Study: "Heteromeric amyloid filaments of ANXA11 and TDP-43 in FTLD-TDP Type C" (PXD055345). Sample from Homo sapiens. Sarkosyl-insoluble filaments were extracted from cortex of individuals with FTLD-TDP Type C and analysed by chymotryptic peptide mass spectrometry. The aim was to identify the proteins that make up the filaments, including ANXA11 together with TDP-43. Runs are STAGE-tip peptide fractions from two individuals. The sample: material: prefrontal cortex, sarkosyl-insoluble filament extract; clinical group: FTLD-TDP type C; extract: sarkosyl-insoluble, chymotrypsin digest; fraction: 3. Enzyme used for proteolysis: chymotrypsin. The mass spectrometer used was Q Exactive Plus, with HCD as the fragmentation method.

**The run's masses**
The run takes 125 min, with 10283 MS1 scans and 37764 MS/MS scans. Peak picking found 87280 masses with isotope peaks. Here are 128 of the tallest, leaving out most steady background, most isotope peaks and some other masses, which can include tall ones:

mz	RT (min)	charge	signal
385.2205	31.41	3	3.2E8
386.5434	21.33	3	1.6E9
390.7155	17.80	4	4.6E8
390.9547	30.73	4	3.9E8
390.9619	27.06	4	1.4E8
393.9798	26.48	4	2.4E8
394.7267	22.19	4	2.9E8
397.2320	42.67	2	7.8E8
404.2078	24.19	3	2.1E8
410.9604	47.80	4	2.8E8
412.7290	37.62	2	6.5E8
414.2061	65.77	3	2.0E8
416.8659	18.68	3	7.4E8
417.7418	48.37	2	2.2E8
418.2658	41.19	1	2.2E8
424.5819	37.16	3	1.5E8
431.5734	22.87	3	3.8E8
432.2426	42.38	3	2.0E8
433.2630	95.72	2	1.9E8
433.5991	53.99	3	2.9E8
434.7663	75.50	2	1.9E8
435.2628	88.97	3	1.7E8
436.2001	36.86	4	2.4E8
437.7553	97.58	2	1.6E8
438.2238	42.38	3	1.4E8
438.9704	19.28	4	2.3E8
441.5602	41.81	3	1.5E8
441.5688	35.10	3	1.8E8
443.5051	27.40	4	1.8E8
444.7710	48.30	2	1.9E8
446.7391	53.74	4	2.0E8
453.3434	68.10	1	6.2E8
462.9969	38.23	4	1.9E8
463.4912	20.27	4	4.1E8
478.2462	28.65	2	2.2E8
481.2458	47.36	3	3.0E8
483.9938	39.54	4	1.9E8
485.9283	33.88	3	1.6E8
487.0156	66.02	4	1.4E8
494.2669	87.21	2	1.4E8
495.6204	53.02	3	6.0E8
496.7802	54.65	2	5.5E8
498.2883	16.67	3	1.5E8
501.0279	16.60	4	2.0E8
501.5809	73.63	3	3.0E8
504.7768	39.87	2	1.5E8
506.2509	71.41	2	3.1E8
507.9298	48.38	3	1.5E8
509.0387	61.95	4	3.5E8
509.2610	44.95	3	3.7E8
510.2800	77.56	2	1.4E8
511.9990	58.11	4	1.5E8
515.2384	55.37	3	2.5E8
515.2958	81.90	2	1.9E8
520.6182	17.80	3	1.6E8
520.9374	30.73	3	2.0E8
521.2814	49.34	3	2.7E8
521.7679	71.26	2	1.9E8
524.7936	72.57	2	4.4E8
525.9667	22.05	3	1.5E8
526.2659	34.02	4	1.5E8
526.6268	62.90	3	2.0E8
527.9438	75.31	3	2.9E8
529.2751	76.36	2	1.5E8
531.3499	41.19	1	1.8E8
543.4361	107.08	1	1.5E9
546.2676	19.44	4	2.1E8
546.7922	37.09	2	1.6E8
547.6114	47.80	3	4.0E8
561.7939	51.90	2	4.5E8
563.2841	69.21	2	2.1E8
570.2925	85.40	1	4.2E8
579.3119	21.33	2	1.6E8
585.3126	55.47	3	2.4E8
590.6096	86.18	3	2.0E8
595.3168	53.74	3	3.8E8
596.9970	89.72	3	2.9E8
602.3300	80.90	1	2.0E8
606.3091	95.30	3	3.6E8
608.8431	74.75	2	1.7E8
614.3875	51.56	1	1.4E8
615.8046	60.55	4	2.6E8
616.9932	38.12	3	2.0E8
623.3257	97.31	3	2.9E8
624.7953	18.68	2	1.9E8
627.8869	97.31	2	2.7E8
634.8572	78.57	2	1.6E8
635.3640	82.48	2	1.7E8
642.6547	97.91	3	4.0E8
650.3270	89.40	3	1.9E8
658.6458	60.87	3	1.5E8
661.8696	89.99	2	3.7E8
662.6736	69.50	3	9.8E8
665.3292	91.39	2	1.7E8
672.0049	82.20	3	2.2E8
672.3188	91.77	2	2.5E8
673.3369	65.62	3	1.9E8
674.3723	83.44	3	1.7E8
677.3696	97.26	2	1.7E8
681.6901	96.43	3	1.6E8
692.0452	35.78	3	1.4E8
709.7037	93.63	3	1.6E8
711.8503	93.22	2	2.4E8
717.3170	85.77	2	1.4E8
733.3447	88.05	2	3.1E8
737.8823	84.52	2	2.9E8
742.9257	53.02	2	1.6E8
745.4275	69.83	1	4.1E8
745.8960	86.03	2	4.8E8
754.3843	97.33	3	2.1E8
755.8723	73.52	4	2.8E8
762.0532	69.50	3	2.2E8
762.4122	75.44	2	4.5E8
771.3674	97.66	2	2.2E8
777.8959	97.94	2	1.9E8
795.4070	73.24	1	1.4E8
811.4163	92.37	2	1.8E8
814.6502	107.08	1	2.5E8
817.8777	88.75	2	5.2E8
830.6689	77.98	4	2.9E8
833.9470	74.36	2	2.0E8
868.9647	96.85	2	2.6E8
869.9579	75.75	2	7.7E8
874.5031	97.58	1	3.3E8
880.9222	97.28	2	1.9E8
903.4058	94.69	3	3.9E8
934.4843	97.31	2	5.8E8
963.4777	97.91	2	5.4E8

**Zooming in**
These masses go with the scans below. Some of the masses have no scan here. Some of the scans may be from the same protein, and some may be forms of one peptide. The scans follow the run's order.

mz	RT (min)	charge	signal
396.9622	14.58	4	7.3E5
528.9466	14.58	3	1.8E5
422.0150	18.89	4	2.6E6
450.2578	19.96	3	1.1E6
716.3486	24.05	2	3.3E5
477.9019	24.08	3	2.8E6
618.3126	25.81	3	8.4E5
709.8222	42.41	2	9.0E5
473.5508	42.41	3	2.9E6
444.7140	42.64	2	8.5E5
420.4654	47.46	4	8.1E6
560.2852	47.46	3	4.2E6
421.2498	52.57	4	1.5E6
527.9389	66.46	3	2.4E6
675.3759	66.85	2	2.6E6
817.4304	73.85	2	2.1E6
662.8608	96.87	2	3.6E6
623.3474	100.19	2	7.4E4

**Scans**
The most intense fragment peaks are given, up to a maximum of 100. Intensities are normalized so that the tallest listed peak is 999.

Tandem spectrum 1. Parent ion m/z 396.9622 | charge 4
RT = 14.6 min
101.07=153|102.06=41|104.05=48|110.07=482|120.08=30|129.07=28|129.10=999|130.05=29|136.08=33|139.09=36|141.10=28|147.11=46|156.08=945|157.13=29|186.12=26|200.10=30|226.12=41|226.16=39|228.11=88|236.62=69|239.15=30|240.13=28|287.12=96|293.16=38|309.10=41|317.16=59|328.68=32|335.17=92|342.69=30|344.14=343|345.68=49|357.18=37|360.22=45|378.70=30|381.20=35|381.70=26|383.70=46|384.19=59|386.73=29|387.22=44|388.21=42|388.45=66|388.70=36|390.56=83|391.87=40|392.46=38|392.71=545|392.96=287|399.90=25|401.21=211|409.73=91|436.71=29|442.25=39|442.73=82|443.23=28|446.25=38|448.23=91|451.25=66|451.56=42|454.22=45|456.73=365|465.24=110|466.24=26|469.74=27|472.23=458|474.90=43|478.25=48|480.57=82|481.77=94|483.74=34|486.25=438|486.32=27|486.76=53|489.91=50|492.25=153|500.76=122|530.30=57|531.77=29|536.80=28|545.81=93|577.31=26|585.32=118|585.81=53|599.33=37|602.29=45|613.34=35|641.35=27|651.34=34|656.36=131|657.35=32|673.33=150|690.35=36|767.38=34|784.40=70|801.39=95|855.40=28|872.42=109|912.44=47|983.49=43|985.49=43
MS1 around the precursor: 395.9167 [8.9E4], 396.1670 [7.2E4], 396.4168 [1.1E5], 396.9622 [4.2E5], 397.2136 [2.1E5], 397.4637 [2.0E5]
First choice: KNTRETAQAIKGMH
Confidence: 99%
What each peak is:
* 156.08 = y1
* 287.12 = y2
* 344.14 = y3
* 472.23 = y4
* 236.62 = y4++
* 585.32 = y5
* 293.16 = y5++
* 656.36 = y6
* 328.68 = y6++
* 392.71 = y7++
* 448.23 = y12+++
* 486.25 = y13+++
* 401.21 = b7++
* 465.24 = b8++
* 500.76 = b9++
* 454.22 = y4-H2O
* 228.11 = y4-NH3++
* 767.38 = y7-NH3
* 384.19 = y7-NH3++
* 469.74 = y9-H2O++
* 226.12 = b2-NH3
* 357.18 = b6-NH3++
* 912.44 = b8-NH3
* 456.73 = b8-NH3++
* 983.49 = b9-NH3
* 492.25 = b9-NH3++
* 641.35 = b12-NH3++
* 392.46 = parent-H2O++++
* 186.12 = KG internal
* 200.10 = AQ internal
* 317.16 = KGM internal
* 101.07 = imm(Q)
* 102.06 = imm(E)
* 104.05 = imm(M)
* 110.07 = imm(H)

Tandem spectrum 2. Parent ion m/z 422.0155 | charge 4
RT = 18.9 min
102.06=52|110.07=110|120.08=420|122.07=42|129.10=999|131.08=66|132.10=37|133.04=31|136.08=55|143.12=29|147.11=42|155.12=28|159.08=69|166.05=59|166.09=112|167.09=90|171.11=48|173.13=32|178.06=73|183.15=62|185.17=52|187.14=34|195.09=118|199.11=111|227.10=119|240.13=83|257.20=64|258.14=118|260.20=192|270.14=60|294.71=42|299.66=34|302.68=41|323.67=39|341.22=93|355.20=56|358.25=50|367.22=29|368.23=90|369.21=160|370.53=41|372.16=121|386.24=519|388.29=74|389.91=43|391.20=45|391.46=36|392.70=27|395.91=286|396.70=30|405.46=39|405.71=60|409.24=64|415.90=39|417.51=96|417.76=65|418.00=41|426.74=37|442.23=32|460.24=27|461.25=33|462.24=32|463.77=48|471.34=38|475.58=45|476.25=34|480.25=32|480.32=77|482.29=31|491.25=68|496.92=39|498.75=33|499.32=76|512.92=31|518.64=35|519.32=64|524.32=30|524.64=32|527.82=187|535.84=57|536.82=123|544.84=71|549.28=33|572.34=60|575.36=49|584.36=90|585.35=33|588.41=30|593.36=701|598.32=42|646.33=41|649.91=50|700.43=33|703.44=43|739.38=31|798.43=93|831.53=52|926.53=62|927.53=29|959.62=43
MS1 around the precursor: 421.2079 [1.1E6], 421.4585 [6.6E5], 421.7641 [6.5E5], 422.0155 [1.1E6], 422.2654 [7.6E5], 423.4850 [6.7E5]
First choice: KSAVIPEKKDTVKKL selected as M+1
Confidence: 99%
What each peak is:
* 132.10 = y1
* 260.20 = y2
* 388.29 = y3
* 588.41 = y5
* 294.71 = y5++
* 703.44 = y6
* 831.53 = y7
* 959.62 = y8
* 480.32 = y8++
* 544.84 = y9++
* 593.36 = y10++
* 395.91 = y10+++
* 649.91 = y11++
* 519.32 = y14+++
* 386.24 = b4
* 499.32 = b5
* 584.36 = y10-H2O++
* 199.11 = b2-NH3
* 270.14 = b3-NH3
* 368.23 = b4-H2O
* 369.21 = b4-NH3
* 482.29 = b5-NH3
* 417.51 = parent-NH3++++
* 240.13 = SAV-H2O internal
* 258.14 = SAV internal
* 355.20 = PEK internal
* 598.32 = PEKKD internal
* 102.06 = imm(E)
* 417.76 = parent-NH3++++ 13C

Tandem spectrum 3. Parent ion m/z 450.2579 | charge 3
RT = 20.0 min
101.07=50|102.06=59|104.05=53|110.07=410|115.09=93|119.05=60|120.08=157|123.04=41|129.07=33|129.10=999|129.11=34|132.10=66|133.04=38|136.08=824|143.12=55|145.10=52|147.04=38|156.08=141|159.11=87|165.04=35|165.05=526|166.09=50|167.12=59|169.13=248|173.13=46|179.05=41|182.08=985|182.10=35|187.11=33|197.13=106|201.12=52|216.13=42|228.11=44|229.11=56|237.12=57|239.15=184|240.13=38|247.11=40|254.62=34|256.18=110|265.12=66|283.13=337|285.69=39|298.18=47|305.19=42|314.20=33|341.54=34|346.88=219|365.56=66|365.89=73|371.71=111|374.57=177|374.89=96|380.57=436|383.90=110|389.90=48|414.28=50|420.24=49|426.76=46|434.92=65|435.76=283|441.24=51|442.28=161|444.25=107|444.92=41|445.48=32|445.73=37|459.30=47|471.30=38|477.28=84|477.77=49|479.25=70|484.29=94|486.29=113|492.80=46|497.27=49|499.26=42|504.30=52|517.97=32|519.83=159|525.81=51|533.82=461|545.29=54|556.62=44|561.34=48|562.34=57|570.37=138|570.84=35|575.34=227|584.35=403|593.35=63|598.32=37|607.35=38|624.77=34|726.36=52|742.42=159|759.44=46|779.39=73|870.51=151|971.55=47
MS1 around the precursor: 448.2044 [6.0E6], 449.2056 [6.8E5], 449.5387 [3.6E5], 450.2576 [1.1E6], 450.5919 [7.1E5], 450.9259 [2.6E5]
First choice: VRVSKGDKPVTY
Confidence: 99%
What each peak is:
* 182.08 = y1
* 283.13 = y2
* 479.25 = y4
* 607.35 = y5
* 779.39 = y7
* 256.18 = b2
* 442.28 = b4
* 285.69 = b5++
* 314.20 = b6++
* 742.42 = b7
* 371.71 = b7++
* 870.51 = b8
* 435.76 = b8++
* 484.29 = b9++
* 533.82 = b10++
* 584.35 = b11++
* 265.12 = y2-H2O
* 239.15 = b2-NH3
* 120.08 = b2-NH3++
* 305.19 = b6-H2O++
* 426.76 = b8-H2O++
* 575.34 = b11-H2O++
* 414.28 = a4
* 444.25 = parent-H2O+++
* 159.11 = VS-CO internal
* 169.13 = PV-CO internal
* 173.13 = VT-CO internal
* 187.11 = VS internal
* 197.13 = PV internal
* 201.12 = VT internal
* 216.13 = SK internal
* 298.18 = PVT internal
* 471.30 = RVSK internal
* 129.11 = imm(R)
* 136.08 = imm(Y)

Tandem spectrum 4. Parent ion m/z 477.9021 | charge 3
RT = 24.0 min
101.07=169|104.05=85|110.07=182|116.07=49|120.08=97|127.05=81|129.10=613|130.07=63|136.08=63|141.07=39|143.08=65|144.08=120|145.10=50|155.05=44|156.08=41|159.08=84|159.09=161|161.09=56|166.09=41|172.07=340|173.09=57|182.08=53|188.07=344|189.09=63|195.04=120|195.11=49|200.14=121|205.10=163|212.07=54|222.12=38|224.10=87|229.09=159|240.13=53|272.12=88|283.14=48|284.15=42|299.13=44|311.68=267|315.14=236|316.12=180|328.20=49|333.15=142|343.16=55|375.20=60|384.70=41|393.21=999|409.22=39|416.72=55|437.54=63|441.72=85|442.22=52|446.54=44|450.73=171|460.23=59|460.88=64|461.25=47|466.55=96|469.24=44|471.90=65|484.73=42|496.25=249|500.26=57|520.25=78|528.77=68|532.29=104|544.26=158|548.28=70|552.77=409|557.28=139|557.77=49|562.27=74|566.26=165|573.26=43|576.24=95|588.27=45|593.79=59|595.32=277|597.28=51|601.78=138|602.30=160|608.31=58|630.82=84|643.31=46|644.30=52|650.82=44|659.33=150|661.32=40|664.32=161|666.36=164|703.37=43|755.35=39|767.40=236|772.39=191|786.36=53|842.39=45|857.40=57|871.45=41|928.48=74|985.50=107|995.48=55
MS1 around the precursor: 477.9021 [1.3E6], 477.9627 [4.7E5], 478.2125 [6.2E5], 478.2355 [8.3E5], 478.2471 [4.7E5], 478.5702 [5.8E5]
First choice: NGGVGRC(cam)AQAKQW
Confidence: 99%
What each peak is:
* 205.10 = y1
* 333.15 = y2
* 461.25 = y3
* 532.29 = y4
* 552.77 = y9++
* 630.82 = y11++
* 659.33 = y12++
* 172.07 = b2
* 229.09 = b3
* 315.14 = y2-H2O
* 316.12 = y2-NH3
* 643.31 = y5-NH3
* 544.26 = y9-NH3++
* 593.79 = y10-NH3++
* 650.82 = y12-NH3++
* 155.05 = b2-NH3
* 212.07 = b3-NH3
* 144.08 = a2
* 471.90 = parent-H2O+++
* 328.20 = QAK internal
* 101.07 = imm(Q)
* 159.09 = imm(W)
Probably mixed in: STTAVSARY (2+), giving y1 182.08, b2 189.09, y3 409.22, y4 496.25, y5 595.32, y6 666.36, y7 767.40

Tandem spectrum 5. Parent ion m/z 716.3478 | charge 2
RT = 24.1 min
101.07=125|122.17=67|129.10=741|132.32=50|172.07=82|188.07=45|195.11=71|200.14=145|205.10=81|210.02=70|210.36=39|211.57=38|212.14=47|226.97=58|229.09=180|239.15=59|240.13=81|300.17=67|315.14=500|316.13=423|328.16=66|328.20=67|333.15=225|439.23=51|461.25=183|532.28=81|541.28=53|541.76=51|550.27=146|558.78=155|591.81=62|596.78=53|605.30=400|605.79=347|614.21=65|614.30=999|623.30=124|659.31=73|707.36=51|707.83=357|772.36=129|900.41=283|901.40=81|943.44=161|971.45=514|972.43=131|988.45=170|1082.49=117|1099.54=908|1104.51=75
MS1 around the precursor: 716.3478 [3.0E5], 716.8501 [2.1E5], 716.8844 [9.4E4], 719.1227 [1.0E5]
The same neutral mass as scan 4, in a different charge state and at about the same time. Recurring here: scan 4's b2, b3, y1, y2, y3 and y4.
First choice: NGGVGRC(cam)AQAKQW
Confidence: 99%
What each peak is:
* 205.10 = y1
* 333.15 = y2
* 461.25 = y3
* 532.28 = y4
* 1104.51 = y9
* 172.07 = b2
* 229.09 = b3
* 328.16 = b4
* 541.28 = b6
* 772.36 = b8
* 900.41 = b9
* 971.45 = b10
* 1099.54 = b11
* 550.27 = b11++
* 614.30 = b12++
* 315.14 = y2-H2O
* 316.13 = y2-NH3
* 1082.49 = b11-NH3
* 541.76 = b11-NH3++
* 605.30 = b12-H2O++
* 605.79 = b12-NH3++
* 300.17 = a4
* 707.83 = parent-NH3++
* 200.14 = AK internal
* 328.20 = QAK internal
* 101.07 = imm(Q)

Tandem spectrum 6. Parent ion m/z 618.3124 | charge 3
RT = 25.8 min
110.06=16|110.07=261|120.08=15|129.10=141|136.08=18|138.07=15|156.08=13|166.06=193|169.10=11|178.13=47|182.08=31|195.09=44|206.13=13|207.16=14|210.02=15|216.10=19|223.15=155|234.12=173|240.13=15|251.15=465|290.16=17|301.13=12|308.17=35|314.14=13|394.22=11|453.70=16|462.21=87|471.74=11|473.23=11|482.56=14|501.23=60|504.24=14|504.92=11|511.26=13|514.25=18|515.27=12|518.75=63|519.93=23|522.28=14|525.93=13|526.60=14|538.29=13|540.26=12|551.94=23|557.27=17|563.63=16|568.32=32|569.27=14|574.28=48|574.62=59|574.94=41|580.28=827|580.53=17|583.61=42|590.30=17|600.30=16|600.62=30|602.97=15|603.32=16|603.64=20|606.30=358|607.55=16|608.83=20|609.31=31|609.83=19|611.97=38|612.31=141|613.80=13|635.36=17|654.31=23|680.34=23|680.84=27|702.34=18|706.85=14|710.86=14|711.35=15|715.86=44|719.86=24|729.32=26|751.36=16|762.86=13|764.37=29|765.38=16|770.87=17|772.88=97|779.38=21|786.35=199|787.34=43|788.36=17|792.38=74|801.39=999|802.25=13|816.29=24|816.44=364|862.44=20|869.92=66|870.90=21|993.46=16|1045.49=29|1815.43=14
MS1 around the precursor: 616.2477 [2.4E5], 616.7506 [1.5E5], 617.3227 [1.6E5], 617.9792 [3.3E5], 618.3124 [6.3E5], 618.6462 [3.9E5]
First choice: LHGNAGTRGGDHRVELY selected as M+1
Confidence: 99%
What each peak is:
* 182.08 = y1
* 816.44 = y6
* 680.34 = y12++
* 715.86 = y13++
* 772.88 = y14++
* 801.39 = y15++
* 869.92 = y16++
* 580.28 = y16+++
* 251.15 = b2
* 308.17 = b3
* 518.75 = b11++
* 779.38 = b15++
* 514.25 = y9-H2O++
* 706.85 = y13-H2O++
* 764.37 = y14-NH3++
* 792.38 = y15-H2O++
* 290.16 = b3-H2O
* 770.87 = b15-NH3++
* 223.15 = a2
* 611.97 = parent-H2O+++
* 612.31 = parent-NH3+++
* 195.09 = HG internal
* 522.28 = HRVE internal
* 110.07 = imm(H)
* 136.08 = imm(Y)
* 680.84 = y12++ 13C

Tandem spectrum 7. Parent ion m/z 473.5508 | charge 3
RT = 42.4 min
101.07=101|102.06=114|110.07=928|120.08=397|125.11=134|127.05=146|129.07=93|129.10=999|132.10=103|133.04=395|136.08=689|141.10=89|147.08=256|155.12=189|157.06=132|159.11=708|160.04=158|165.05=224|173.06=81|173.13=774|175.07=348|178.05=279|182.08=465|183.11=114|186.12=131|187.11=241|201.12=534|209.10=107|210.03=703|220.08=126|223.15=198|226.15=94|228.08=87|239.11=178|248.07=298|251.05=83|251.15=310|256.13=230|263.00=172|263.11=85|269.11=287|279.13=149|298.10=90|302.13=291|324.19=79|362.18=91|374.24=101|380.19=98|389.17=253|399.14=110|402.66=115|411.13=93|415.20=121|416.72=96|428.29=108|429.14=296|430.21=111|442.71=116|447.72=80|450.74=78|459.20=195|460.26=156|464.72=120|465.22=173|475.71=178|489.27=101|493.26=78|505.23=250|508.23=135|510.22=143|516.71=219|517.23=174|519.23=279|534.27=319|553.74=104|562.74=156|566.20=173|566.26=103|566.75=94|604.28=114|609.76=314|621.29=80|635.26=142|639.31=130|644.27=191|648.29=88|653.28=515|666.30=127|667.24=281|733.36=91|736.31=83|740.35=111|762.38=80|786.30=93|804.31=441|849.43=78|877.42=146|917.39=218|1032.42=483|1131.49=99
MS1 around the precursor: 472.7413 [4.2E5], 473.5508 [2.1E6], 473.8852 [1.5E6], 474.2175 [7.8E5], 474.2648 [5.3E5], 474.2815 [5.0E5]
First choice: LSSVDLHTHC(cam)SY
Confidence: 99%
What each peak is:
* 182.08 = y1
* 269.11 = y2
* 429.14 = y3
* 566.20 = y4
* 667.24 = y5
* 804.31 = y6
* 402.66 = y6++
* 917.39 = y7
* 459.20 = y7++
* 1032.42 = y8
* 516.71 = y8++
* 1131.49 = y9
* 609.76 = y10++
* 653.28 = y11++
* 201.12 = b2
* 411.13 = y3-H2O
* 786.30 = y6-H2O
* 644.27 = y11-H2O++
* 183.11 = b2-H2O
* 173.13 = a2
* 302.13 = SVD internal
* 389.17 = SSVD internal
* 399.14 = THC(cam) internal
* 110.07 = imm(H)
* 133.04 = imm(C(cam))
* 136.08 = imm(Y)

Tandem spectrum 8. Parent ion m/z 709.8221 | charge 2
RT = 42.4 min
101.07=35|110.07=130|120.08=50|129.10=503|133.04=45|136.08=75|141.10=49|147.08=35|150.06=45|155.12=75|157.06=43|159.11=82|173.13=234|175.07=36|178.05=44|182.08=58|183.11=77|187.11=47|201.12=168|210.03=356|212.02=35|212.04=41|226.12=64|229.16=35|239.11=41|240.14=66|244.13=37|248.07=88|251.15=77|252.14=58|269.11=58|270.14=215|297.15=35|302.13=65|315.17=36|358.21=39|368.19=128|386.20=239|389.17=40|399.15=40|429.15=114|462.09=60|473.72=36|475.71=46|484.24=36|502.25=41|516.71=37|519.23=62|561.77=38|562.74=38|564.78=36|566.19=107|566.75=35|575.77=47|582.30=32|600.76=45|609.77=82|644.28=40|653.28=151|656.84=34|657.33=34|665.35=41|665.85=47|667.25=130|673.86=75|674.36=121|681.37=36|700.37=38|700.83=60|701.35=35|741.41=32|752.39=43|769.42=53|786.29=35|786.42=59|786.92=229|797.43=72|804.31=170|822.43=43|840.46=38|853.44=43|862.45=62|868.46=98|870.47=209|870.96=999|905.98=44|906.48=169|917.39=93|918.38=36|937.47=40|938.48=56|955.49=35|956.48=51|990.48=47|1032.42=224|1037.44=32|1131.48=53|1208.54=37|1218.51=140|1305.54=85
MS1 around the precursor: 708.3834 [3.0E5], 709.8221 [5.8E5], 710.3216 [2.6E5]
The same neutral mass as scan 7, in a different charge state and at about the same time. The peaks in common include that scan's y5, y6, y7, y8, y8++, y9, y10++ and y11++.
First choice: LSSVDLHTHC(cam)SY
Confidence: 99%
What each peak is:
* 182.08 = y1
* 269.11 = y2
* 429.15 = y3
* 566.19 = y4
* 667.25 = y5
* 804.31 = y6
* 917.39 = y7
* 1032.42 = y8
* 516.71 = y8++
* 1131.48 = y9
* 1218.51 = y10
* 609.77 = y10++
* 1305.54 = y11
* 653.28 = y11++
* 201.12 = b2
* 502.25 = b5
* 752.39 = b7
* 853.44 = b8
* 990.48 = b9
* 575.77 = b10++
* 786.29 = y6-H2O
* 600.76 = y10-H2O++
* 644.28 = y11-H2O++
* 183.11 = b2-H2O
* 270.14 = b3-H2O
* 484.24 = b5-H2O
* 566.75 = b10-H2O++
* 173.13 = a2
* 302.13 = SVD internal
* 389.17 = SSVD internal
* 399.15 = THC(cam) internal
* 110.07 = imm(H)
* 133.04 = imm(C(cam))
* 136.08 = imm(Y)

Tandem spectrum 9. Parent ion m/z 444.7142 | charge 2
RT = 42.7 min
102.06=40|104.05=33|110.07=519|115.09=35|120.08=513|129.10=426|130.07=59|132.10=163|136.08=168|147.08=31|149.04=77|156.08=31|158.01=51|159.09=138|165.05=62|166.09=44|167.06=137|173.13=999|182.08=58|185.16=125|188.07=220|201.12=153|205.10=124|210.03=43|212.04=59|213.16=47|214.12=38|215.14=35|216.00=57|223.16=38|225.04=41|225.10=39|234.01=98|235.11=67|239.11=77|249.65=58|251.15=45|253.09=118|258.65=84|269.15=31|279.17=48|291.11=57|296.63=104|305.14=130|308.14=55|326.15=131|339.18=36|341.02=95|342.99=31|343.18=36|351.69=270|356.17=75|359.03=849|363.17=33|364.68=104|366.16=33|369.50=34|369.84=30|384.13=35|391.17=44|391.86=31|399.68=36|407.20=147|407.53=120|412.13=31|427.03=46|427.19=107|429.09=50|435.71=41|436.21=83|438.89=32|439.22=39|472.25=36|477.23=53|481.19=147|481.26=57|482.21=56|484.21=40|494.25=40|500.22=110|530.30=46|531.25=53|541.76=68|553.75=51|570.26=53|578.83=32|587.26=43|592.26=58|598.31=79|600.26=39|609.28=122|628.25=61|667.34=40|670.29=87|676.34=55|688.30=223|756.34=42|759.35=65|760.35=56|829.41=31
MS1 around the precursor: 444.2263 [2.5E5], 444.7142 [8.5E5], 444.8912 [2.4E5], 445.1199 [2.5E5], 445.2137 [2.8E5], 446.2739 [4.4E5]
First choice: SLTSHTGW
Confidence: 99%
What each peak is:
* 205.10 = y1
* 363.17 = y3
* 500.22 = y4
* 587.26 = y5
* 688.30 = y6
* 201.12 = b2
* 482.21 = y4-H2O
* 670.29 = y6-H2O
* 173.13 = a2
* 435.71 = parent-H2O++
* 308.14 = TSH-H2O internal
* 326.15 = TSH internal
* 427.19 = TSHT internal
* 110.07 = imm(H)
* 159.09 = imm(W)
Probably mixed in: KPMHDFL (2+), giving y1 132.10, y2 279.17, b4 494.25, y4 531.25, b5 609.28, b6 756.34, y6 759.35

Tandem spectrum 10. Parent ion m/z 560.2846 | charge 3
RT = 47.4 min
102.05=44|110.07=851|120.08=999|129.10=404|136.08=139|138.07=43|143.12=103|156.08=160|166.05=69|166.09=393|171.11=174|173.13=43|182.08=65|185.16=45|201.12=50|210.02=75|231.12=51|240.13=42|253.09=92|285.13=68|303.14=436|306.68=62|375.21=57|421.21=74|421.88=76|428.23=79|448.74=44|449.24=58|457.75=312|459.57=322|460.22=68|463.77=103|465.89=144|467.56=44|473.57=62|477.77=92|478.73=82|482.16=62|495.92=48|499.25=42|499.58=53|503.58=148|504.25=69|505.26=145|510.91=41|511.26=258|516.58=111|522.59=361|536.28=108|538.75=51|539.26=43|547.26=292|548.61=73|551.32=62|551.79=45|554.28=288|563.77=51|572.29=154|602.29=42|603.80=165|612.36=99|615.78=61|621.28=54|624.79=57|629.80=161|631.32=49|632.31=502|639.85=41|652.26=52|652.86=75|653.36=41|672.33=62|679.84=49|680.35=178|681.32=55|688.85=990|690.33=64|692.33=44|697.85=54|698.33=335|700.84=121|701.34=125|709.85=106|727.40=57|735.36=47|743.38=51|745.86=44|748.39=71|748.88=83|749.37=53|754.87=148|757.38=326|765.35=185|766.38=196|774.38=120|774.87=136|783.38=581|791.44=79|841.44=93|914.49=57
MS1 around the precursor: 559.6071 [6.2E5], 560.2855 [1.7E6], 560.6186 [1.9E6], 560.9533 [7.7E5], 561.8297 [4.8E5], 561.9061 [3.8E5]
First choice: LGLHDNDRRLADHF
Confidence: 99%
What each peak is:
* 166.09 = y1
* 303.14 = y2
* 602.29 = y5
* 914.49 = y7
* 457.75 = y7++
* 572.29 = y9++
* 629.80 = y10++
* 698.33 = y11++
* 465.89 = y11+++
* 754.87 = y12++
* 503.58 = y12+++
* 783.38 = y13++
* 522.59 = y13+++
* 171.11 = b2
* 536.28 = b5
* 765.35 = b7
* 688.85 = b12++
* 757.38 = b13++
* 285.13 = y2-H2O
* 448.74 = y7-H2O++
* 449.24 = y7-NH3++
* 563.77 = y9-NH3++
* 621.28 = y10-NH3++
* 745.86 = y12-H2O++
* 774.38 = y13-H2O++
* 774.87 = y13-NH3++
* 632.31 = b6-H2O
* 680.35 = b12-NH3++
* 748.88 = b13-NH3++
* 143.12 = a2
* 554.28 = parent-H2O+++
* 253.09 = HD internal
* 428.23 = DRR internal
* 482.16 = HDND internal
* 110.07 = imm(H)
* 120.08 = imm(F)

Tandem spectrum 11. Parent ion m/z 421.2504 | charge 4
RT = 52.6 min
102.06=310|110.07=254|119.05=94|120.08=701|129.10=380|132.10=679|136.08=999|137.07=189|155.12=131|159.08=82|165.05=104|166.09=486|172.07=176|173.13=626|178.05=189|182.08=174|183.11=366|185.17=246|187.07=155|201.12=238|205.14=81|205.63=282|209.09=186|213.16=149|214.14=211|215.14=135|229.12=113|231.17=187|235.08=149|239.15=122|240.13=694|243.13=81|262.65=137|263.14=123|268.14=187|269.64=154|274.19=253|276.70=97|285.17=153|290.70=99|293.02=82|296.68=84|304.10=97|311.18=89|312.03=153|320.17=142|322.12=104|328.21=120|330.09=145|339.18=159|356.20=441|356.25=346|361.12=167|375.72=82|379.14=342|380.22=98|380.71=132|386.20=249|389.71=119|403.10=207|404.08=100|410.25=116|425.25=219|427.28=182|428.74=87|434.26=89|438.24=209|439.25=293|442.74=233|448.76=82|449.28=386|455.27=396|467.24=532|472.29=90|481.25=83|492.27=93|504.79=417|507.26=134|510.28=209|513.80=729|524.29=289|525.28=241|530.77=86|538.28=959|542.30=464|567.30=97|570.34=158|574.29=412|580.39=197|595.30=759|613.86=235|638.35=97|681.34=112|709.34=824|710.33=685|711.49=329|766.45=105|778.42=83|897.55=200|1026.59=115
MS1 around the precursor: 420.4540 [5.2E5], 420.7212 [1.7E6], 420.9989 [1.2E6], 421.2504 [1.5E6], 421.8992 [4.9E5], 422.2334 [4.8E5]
First choice: QRAVSLEGEPRKVVL selected as M+1
Confidence: 99%
What each peak is:
* 132.10 = y1
* 231.17 = y2
* 711.49 = y6
* 356.25 = y6++
* 897.55 = y8
* 449.28 = y8++
* 1026.59 = y9
* 513.80 = y9++
* 570.34 = y10++
* 613.86 = y11++
* 285.17 = b2
* 356.20 = b3
* 455.27 = b4
* 542.30 = b5
* 213.16 = y2-H2O
* 504.79 = y9-H2O++
* 268.14 = b2-NH3
* 339.18 = b3-NH3
* 438.24 = b4-NH3
* 524.29 = b5-H2O
* 525.28 = b5-NH3
* 262.65 = b5-H2O++
* 263.14 = b5-NH3++
* 328.21 = a3
* 427.28 = a4
* 580.39 = PRKVV internal
* 102.06 = imm(E)

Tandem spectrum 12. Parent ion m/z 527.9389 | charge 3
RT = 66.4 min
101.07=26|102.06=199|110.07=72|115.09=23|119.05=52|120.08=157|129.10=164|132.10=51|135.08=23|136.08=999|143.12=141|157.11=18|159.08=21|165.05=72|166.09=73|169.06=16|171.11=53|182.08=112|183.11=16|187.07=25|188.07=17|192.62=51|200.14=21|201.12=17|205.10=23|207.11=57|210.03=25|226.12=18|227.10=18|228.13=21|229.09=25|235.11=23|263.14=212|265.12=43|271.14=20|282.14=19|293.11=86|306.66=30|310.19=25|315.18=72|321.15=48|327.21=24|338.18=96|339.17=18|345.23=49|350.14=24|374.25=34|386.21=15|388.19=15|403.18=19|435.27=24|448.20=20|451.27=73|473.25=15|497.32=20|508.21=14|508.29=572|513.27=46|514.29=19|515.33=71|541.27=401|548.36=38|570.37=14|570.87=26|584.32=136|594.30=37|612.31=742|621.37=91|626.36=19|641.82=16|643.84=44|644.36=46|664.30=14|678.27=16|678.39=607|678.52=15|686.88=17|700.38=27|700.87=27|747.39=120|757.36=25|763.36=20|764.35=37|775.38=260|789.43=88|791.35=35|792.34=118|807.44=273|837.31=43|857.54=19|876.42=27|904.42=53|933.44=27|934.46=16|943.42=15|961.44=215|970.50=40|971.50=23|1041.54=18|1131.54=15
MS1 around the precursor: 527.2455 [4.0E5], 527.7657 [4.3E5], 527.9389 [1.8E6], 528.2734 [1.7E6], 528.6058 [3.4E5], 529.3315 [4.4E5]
First choice: RGTPEAYEGLGIRY
Confidence: 99%
What each peak is:
* 182.08 = y1
* 338.18 = y2
* 451.27 = y3
* 508.29 = y4
* 621.37 = y5
* 678.39 = y6
* 807.44 = y7
* 970.50 = y8
* 1041.54 = y9
* 315.18 = b3
* 541.27 = b5
* 271.14 = b5++
* 612.31 = b6
* 306.66 = b6++
* 775.38 = b7
* 388.19 = b7++
* 904.42 = b8
* 961.44 = b9
* 1131.54 = b11
* 700.87 = b13++
* 321.15 = y2-NH3
* 789.43 = y7-H2O
* 594.30 = b6-H2O
* 757.36 = b7-H2O
* 943.42 = b9-H2O
* 513.27 = a5
* 584.32 = a6
* 876.42 = a8
* 933.44 = a9
* 143.12 = GL-CO internal
* 159.08 = GT internal
* 169.06 = EG-H2O internal
* 171.11 = GL internal
* 187.07 = EG internal
* 207.11 = AY-CO internal
* 227.10 = PE internal
* 228.13 = GLG internal
* 235.11 = AY internal
* 265.12 = YE-CO internal
* 293.11 = YE internal
* 327.21 = GIR internal
* 350.14 = YEG internal
* 102.06 = imm(E)
* 136.08 = imm(Y)

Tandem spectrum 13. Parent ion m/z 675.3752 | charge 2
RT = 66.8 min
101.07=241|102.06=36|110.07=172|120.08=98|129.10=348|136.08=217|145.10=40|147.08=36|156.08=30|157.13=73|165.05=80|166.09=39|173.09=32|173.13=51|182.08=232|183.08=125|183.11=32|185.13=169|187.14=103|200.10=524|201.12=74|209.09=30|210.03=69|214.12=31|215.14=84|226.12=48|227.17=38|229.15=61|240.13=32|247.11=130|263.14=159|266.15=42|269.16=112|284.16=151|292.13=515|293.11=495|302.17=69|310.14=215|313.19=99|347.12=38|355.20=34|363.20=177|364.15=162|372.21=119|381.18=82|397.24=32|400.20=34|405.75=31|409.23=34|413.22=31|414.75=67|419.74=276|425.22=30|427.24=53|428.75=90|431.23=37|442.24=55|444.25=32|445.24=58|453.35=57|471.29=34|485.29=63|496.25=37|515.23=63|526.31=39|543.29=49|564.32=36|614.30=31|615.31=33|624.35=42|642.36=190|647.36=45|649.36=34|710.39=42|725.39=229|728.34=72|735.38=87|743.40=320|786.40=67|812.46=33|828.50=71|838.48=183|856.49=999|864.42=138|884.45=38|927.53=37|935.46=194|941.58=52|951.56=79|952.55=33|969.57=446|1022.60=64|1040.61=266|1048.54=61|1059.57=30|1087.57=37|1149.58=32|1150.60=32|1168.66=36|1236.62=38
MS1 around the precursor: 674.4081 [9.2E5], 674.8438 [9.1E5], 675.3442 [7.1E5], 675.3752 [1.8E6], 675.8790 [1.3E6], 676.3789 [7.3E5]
First choice: KGAGQTVTIIAQY
Confidence: 99%
What each peak is:
* 182.08 = y1
* 310.14 = y2
* 381.18 = y3
* 442.24 = b5
* 543.29 = b6
* 642.36 = b7
* 743.40 = b8
* 372.21 = b8++
* 856.49 = b9
* 428.75 = b9++
* 969.57 = b10
* 485.29 = b10++
* 1040.61 = b11
* 1168.66 = b12
* 292.13 = y2-H2O
* 293.11 = y2-NH3
* 364.15 = y3-NH3
* 240.13 = b3-NH3
* 425.22 = b5-NH3
* 725.39 = b8-H2O
* 363.20 = b8-H2O++
* 838.48 = b9-H2O
* 419.74 = b9-H2O++
* 951.56 = b10-H2O
* 952.55 = b10-NH3
* 1022.60 = b11-H2O
* 828.50 = a9
* 941.58 = a10
* 157.13 = IA-CO internal
* 173.13 = TV-CO internal
* 183.11 = TV-H2O internal
* 185.13 = IA internal
* 187.14 = TI-CO internal
* 200.10 = AQ internal
* 201.12 = TV internal
* 215.14 = TI internal
* 227.17 = II internal
* 284.16 = TVT-H2O internal
* 302.17 = TVT internal
* 313.19 = IAQ internal
* 101.07 = imm(Q)
* 136.08 = imm(Y)

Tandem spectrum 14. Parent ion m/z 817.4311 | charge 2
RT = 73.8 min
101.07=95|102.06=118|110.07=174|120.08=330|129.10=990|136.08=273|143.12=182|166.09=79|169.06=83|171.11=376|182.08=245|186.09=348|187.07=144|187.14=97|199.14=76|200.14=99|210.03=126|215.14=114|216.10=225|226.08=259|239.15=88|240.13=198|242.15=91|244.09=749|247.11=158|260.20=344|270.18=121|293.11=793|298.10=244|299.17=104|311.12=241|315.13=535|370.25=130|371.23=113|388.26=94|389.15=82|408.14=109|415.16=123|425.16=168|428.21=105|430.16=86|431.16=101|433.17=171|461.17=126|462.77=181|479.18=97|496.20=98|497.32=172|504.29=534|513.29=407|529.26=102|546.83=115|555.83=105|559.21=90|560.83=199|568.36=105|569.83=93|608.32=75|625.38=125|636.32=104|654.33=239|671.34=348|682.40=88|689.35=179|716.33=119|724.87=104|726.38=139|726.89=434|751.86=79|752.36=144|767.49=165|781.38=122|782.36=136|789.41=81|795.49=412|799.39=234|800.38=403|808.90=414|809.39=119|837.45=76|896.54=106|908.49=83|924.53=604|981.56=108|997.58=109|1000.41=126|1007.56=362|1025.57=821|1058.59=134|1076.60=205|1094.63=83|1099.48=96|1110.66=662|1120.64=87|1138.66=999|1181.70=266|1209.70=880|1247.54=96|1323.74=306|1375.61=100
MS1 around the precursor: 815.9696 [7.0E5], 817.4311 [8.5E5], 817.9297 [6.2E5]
First choice: VAVARAGGIETIANEY
Confidence: 99%
What each peak is:
* 182.08 = y1
* 311.12 = y2
* 425.16 = y3
* 496.20 = y4
* 171.11 = b2
* 270.18 = b3
* 497.32 = b5
* 568.36 = b6
* 625.38 = b7
* 682.40 = b8
* 795.49 = b9
* 924.53 = b10
* 462.77 = b10++
* 1025.57 = b11
* 513.29 = b11++
* 1138.66 = b12
* 569.83 = b12++
* 1209.70 = b13
* 1323.74 = b14
* 726.89 = b15++
* 293.11 = y2-H2O
* 408.14 = y3-NH3
* 479.18 = y4-NH3
* 1007.56 = b11-H2O
* 504.29 = b11-H2O++
* 1120.64 = b12-H2O
* 560.83 = b12-H2O++
* 143.12 = a2
* 767.49 = a9
* 997.58 = a11
* 1110.66 = a12
* 1181.70 = a13
* 186.09 = AN internal
* 187.14 = TI-CO internal
* 215.14 = TI internal
* 216.10 = NE-CO internal
* 226.08 = NE-H2O internal
* 242.15 = AVA internal
* 244.09 = NE internal
* 299.17 = IAN internal
* 315.13 = ANE internal
* 102.06 = imm(E)
* 136.08 = imm(Y)

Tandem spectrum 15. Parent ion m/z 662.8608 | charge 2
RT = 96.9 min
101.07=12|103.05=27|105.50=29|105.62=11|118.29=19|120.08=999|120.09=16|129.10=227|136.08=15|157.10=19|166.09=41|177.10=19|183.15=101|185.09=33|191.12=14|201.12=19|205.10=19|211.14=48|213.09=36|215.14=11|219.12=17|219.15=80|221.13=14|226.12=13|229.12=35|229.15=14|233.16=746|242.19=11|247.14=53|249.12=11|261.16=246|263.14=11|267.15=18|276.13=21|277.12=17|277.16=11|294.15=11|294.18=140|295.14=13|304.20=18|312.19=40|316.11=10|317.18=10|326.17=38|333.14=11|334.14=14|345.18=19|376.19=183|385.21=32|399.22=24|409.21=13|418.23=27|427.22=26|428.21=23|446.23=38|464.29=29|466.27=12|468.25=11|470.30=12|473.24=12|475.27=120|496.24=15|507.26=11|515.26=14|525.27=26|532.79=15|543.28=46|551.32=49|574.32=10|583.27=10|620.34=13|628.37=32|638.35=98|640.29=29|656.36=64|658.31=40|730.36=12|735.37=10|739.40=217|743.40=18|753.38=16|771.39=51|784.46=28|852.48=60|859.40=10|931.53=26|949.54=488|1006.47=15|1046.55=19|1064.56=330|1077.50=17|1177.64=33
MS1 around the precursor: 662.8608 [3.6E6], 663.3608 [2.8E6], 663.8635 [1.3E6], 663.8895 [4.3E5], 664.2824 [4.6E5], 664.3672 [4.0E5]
First choice: FLDPITSSGIKF
Confidence: 99%
What each peak is:
* 166.09 = y1
* 294.18 = y2
* 464.29 = y4
* 551.32 = y5
* 638.35 = y6
* 739.40 = y7
* 852.48 = y8
* 949.54 = y9
* 475.27 = y9++
* 1064.56 = y10
* 532.79 = y10++
* 1177.64 = y11
* 261.16 = b2
* 376.19 = b3
* 473.24 = b4
* 277.16 = y2-NH3
* 620.34 = y6-H2O
* 418.23 = y8-NH3++
* 466.27 = y9-H2O++
* 1046.55 = y10-H2O
* 233.16 = a2
* 183.15 = PI-CO internal
* 185.09 = DP-CO internal
* 201.12 = LD-CO internal
* 211.14 = PI internal
* 213.09 = DP internal
* 215.14 = IT internal
* 229.12 = LD internal
* 242.19 = IK internal
* 312.19 = PIT internal
* 326.17 = LDP internal
* 333.14 = TSSG internal
* 345.18 = SSGI internal
* 399.22 = PITS internal
* 427.22 = DPIT internal
* 543.28 = PITSSG internal
* 120.08 = imm(F)

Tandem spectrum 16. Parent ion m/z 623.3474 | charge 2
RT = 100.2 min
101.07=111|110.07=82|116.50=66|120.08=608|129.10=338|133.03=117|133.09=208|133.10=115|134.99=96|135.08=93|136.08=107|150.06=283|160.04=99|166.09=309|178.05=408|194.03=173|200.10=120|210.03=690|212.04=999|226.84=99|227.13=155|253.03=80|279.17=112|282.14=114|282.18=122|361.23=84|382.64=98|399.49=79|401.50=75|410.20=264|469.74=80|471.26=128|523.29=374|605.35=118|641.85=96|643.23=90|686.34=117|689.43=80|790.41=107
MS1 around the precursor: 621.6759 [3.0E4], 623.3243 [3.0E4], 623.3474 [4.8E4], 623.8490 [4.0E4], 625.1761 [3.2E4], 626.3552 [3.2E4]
First choice: (pyro)-QVAQLYPIAIF
Confidence: 99%
What each peak is:
* 166.09 = y1
* 279.17 = y2
* 282.14 = b3
* 410.20 = b4
* 523.29 = b5
* 282.18 = PIA internal
* 101.07 = imm(Q)
* 120.08 = imm(F)
* 136.08 = imm(Y)

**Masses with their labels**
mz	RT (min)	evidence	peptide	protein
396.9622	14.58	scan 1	KNTRETAQAIKGMH	RPL17
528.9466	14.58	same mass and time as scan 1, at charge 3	KNTRETAQAIKGMH	RPL17
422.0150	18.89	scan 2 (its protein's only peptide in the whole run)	KSAVIPEKKDTVKKL selected as M+1	STAMBP (rests on one peptide)
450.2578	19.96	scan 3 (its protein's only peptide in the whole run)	VRVSKGDKPVTY	MRPS24 (rests on one peptide)
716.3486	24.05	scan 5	NGGVGRC(cam)AQAKQW	RPL17
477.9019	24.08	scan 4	NGGVGRC(cam)AQAKQW	RPL17
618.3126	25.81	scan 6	LHGNAGTRGGDHRVELY selected as M+1	ABHD12
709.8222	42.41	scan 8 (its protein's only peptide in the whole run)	LSSVDLHTHC(cam)SY	STAMBP (or a close relative) (rests on one peptide)
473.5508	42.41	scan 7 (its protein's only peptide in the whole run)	LSSVDLHTHC(cam)SY	STAMBP (or a close relative) (rests on one peptide)
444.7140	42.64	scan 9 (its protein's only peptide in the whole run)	SLTSHTGW	WDR12 (rests on one peptide)
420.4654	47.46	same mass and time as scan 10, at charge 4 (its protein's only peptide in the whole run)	LGLHDNDRRLADHF	LUC7L (or a close relative) (rests on one peptide)
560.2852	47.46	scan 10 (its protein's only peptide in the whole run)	LGLHDNDRRLADHF	LUC7L (or a close relative) (rests on one peptide)
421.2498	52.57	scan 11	QRAVSLEGEPRKVVL selected as M+1	DLG2
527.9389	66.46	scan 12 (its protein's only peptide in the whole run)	RGTPEAYEGLGIRY	DUSP26 (rests on one peptide)
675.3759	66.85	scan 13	KGAGQTVTIIAQY	DLG2
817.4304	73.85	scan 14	VAVARAGGIETIANEY	HSPA4
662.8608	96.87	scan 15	FLDPITSSGIKF	ABHD12
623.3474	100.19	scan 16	(pyro)-QVAQLYPIAIF	DLG2

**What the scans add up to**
- Scans 1, 4 and 5: 2 peptides of Large ribosomal subunit protein uL22 (RPL17, P18621). These scans cover residues 27-40 and 64-76 of its 184 residues.
- Scans 2, 7 and 8: 2 peptides of STAM-binding protein (STAMBP, O95630). These scans cover residues 81-95 and 344-355 of its 424 residues. 1 of the peptides could also come from a close relative.
- Scans 6 and 15: 2 peptides of Lysophosphatidylserine lipase ABHD12 (ABHD12, Q8N2K0). These scans cover residues 174-190 and 301-312 of its 398 residues.
- Scans 11, 13 and 16: 3 peptides of Disks large homolog 2 (DLG2, Q15700). These scans cover residues 410-424, 488-500 and 785-795 of its 870 residues.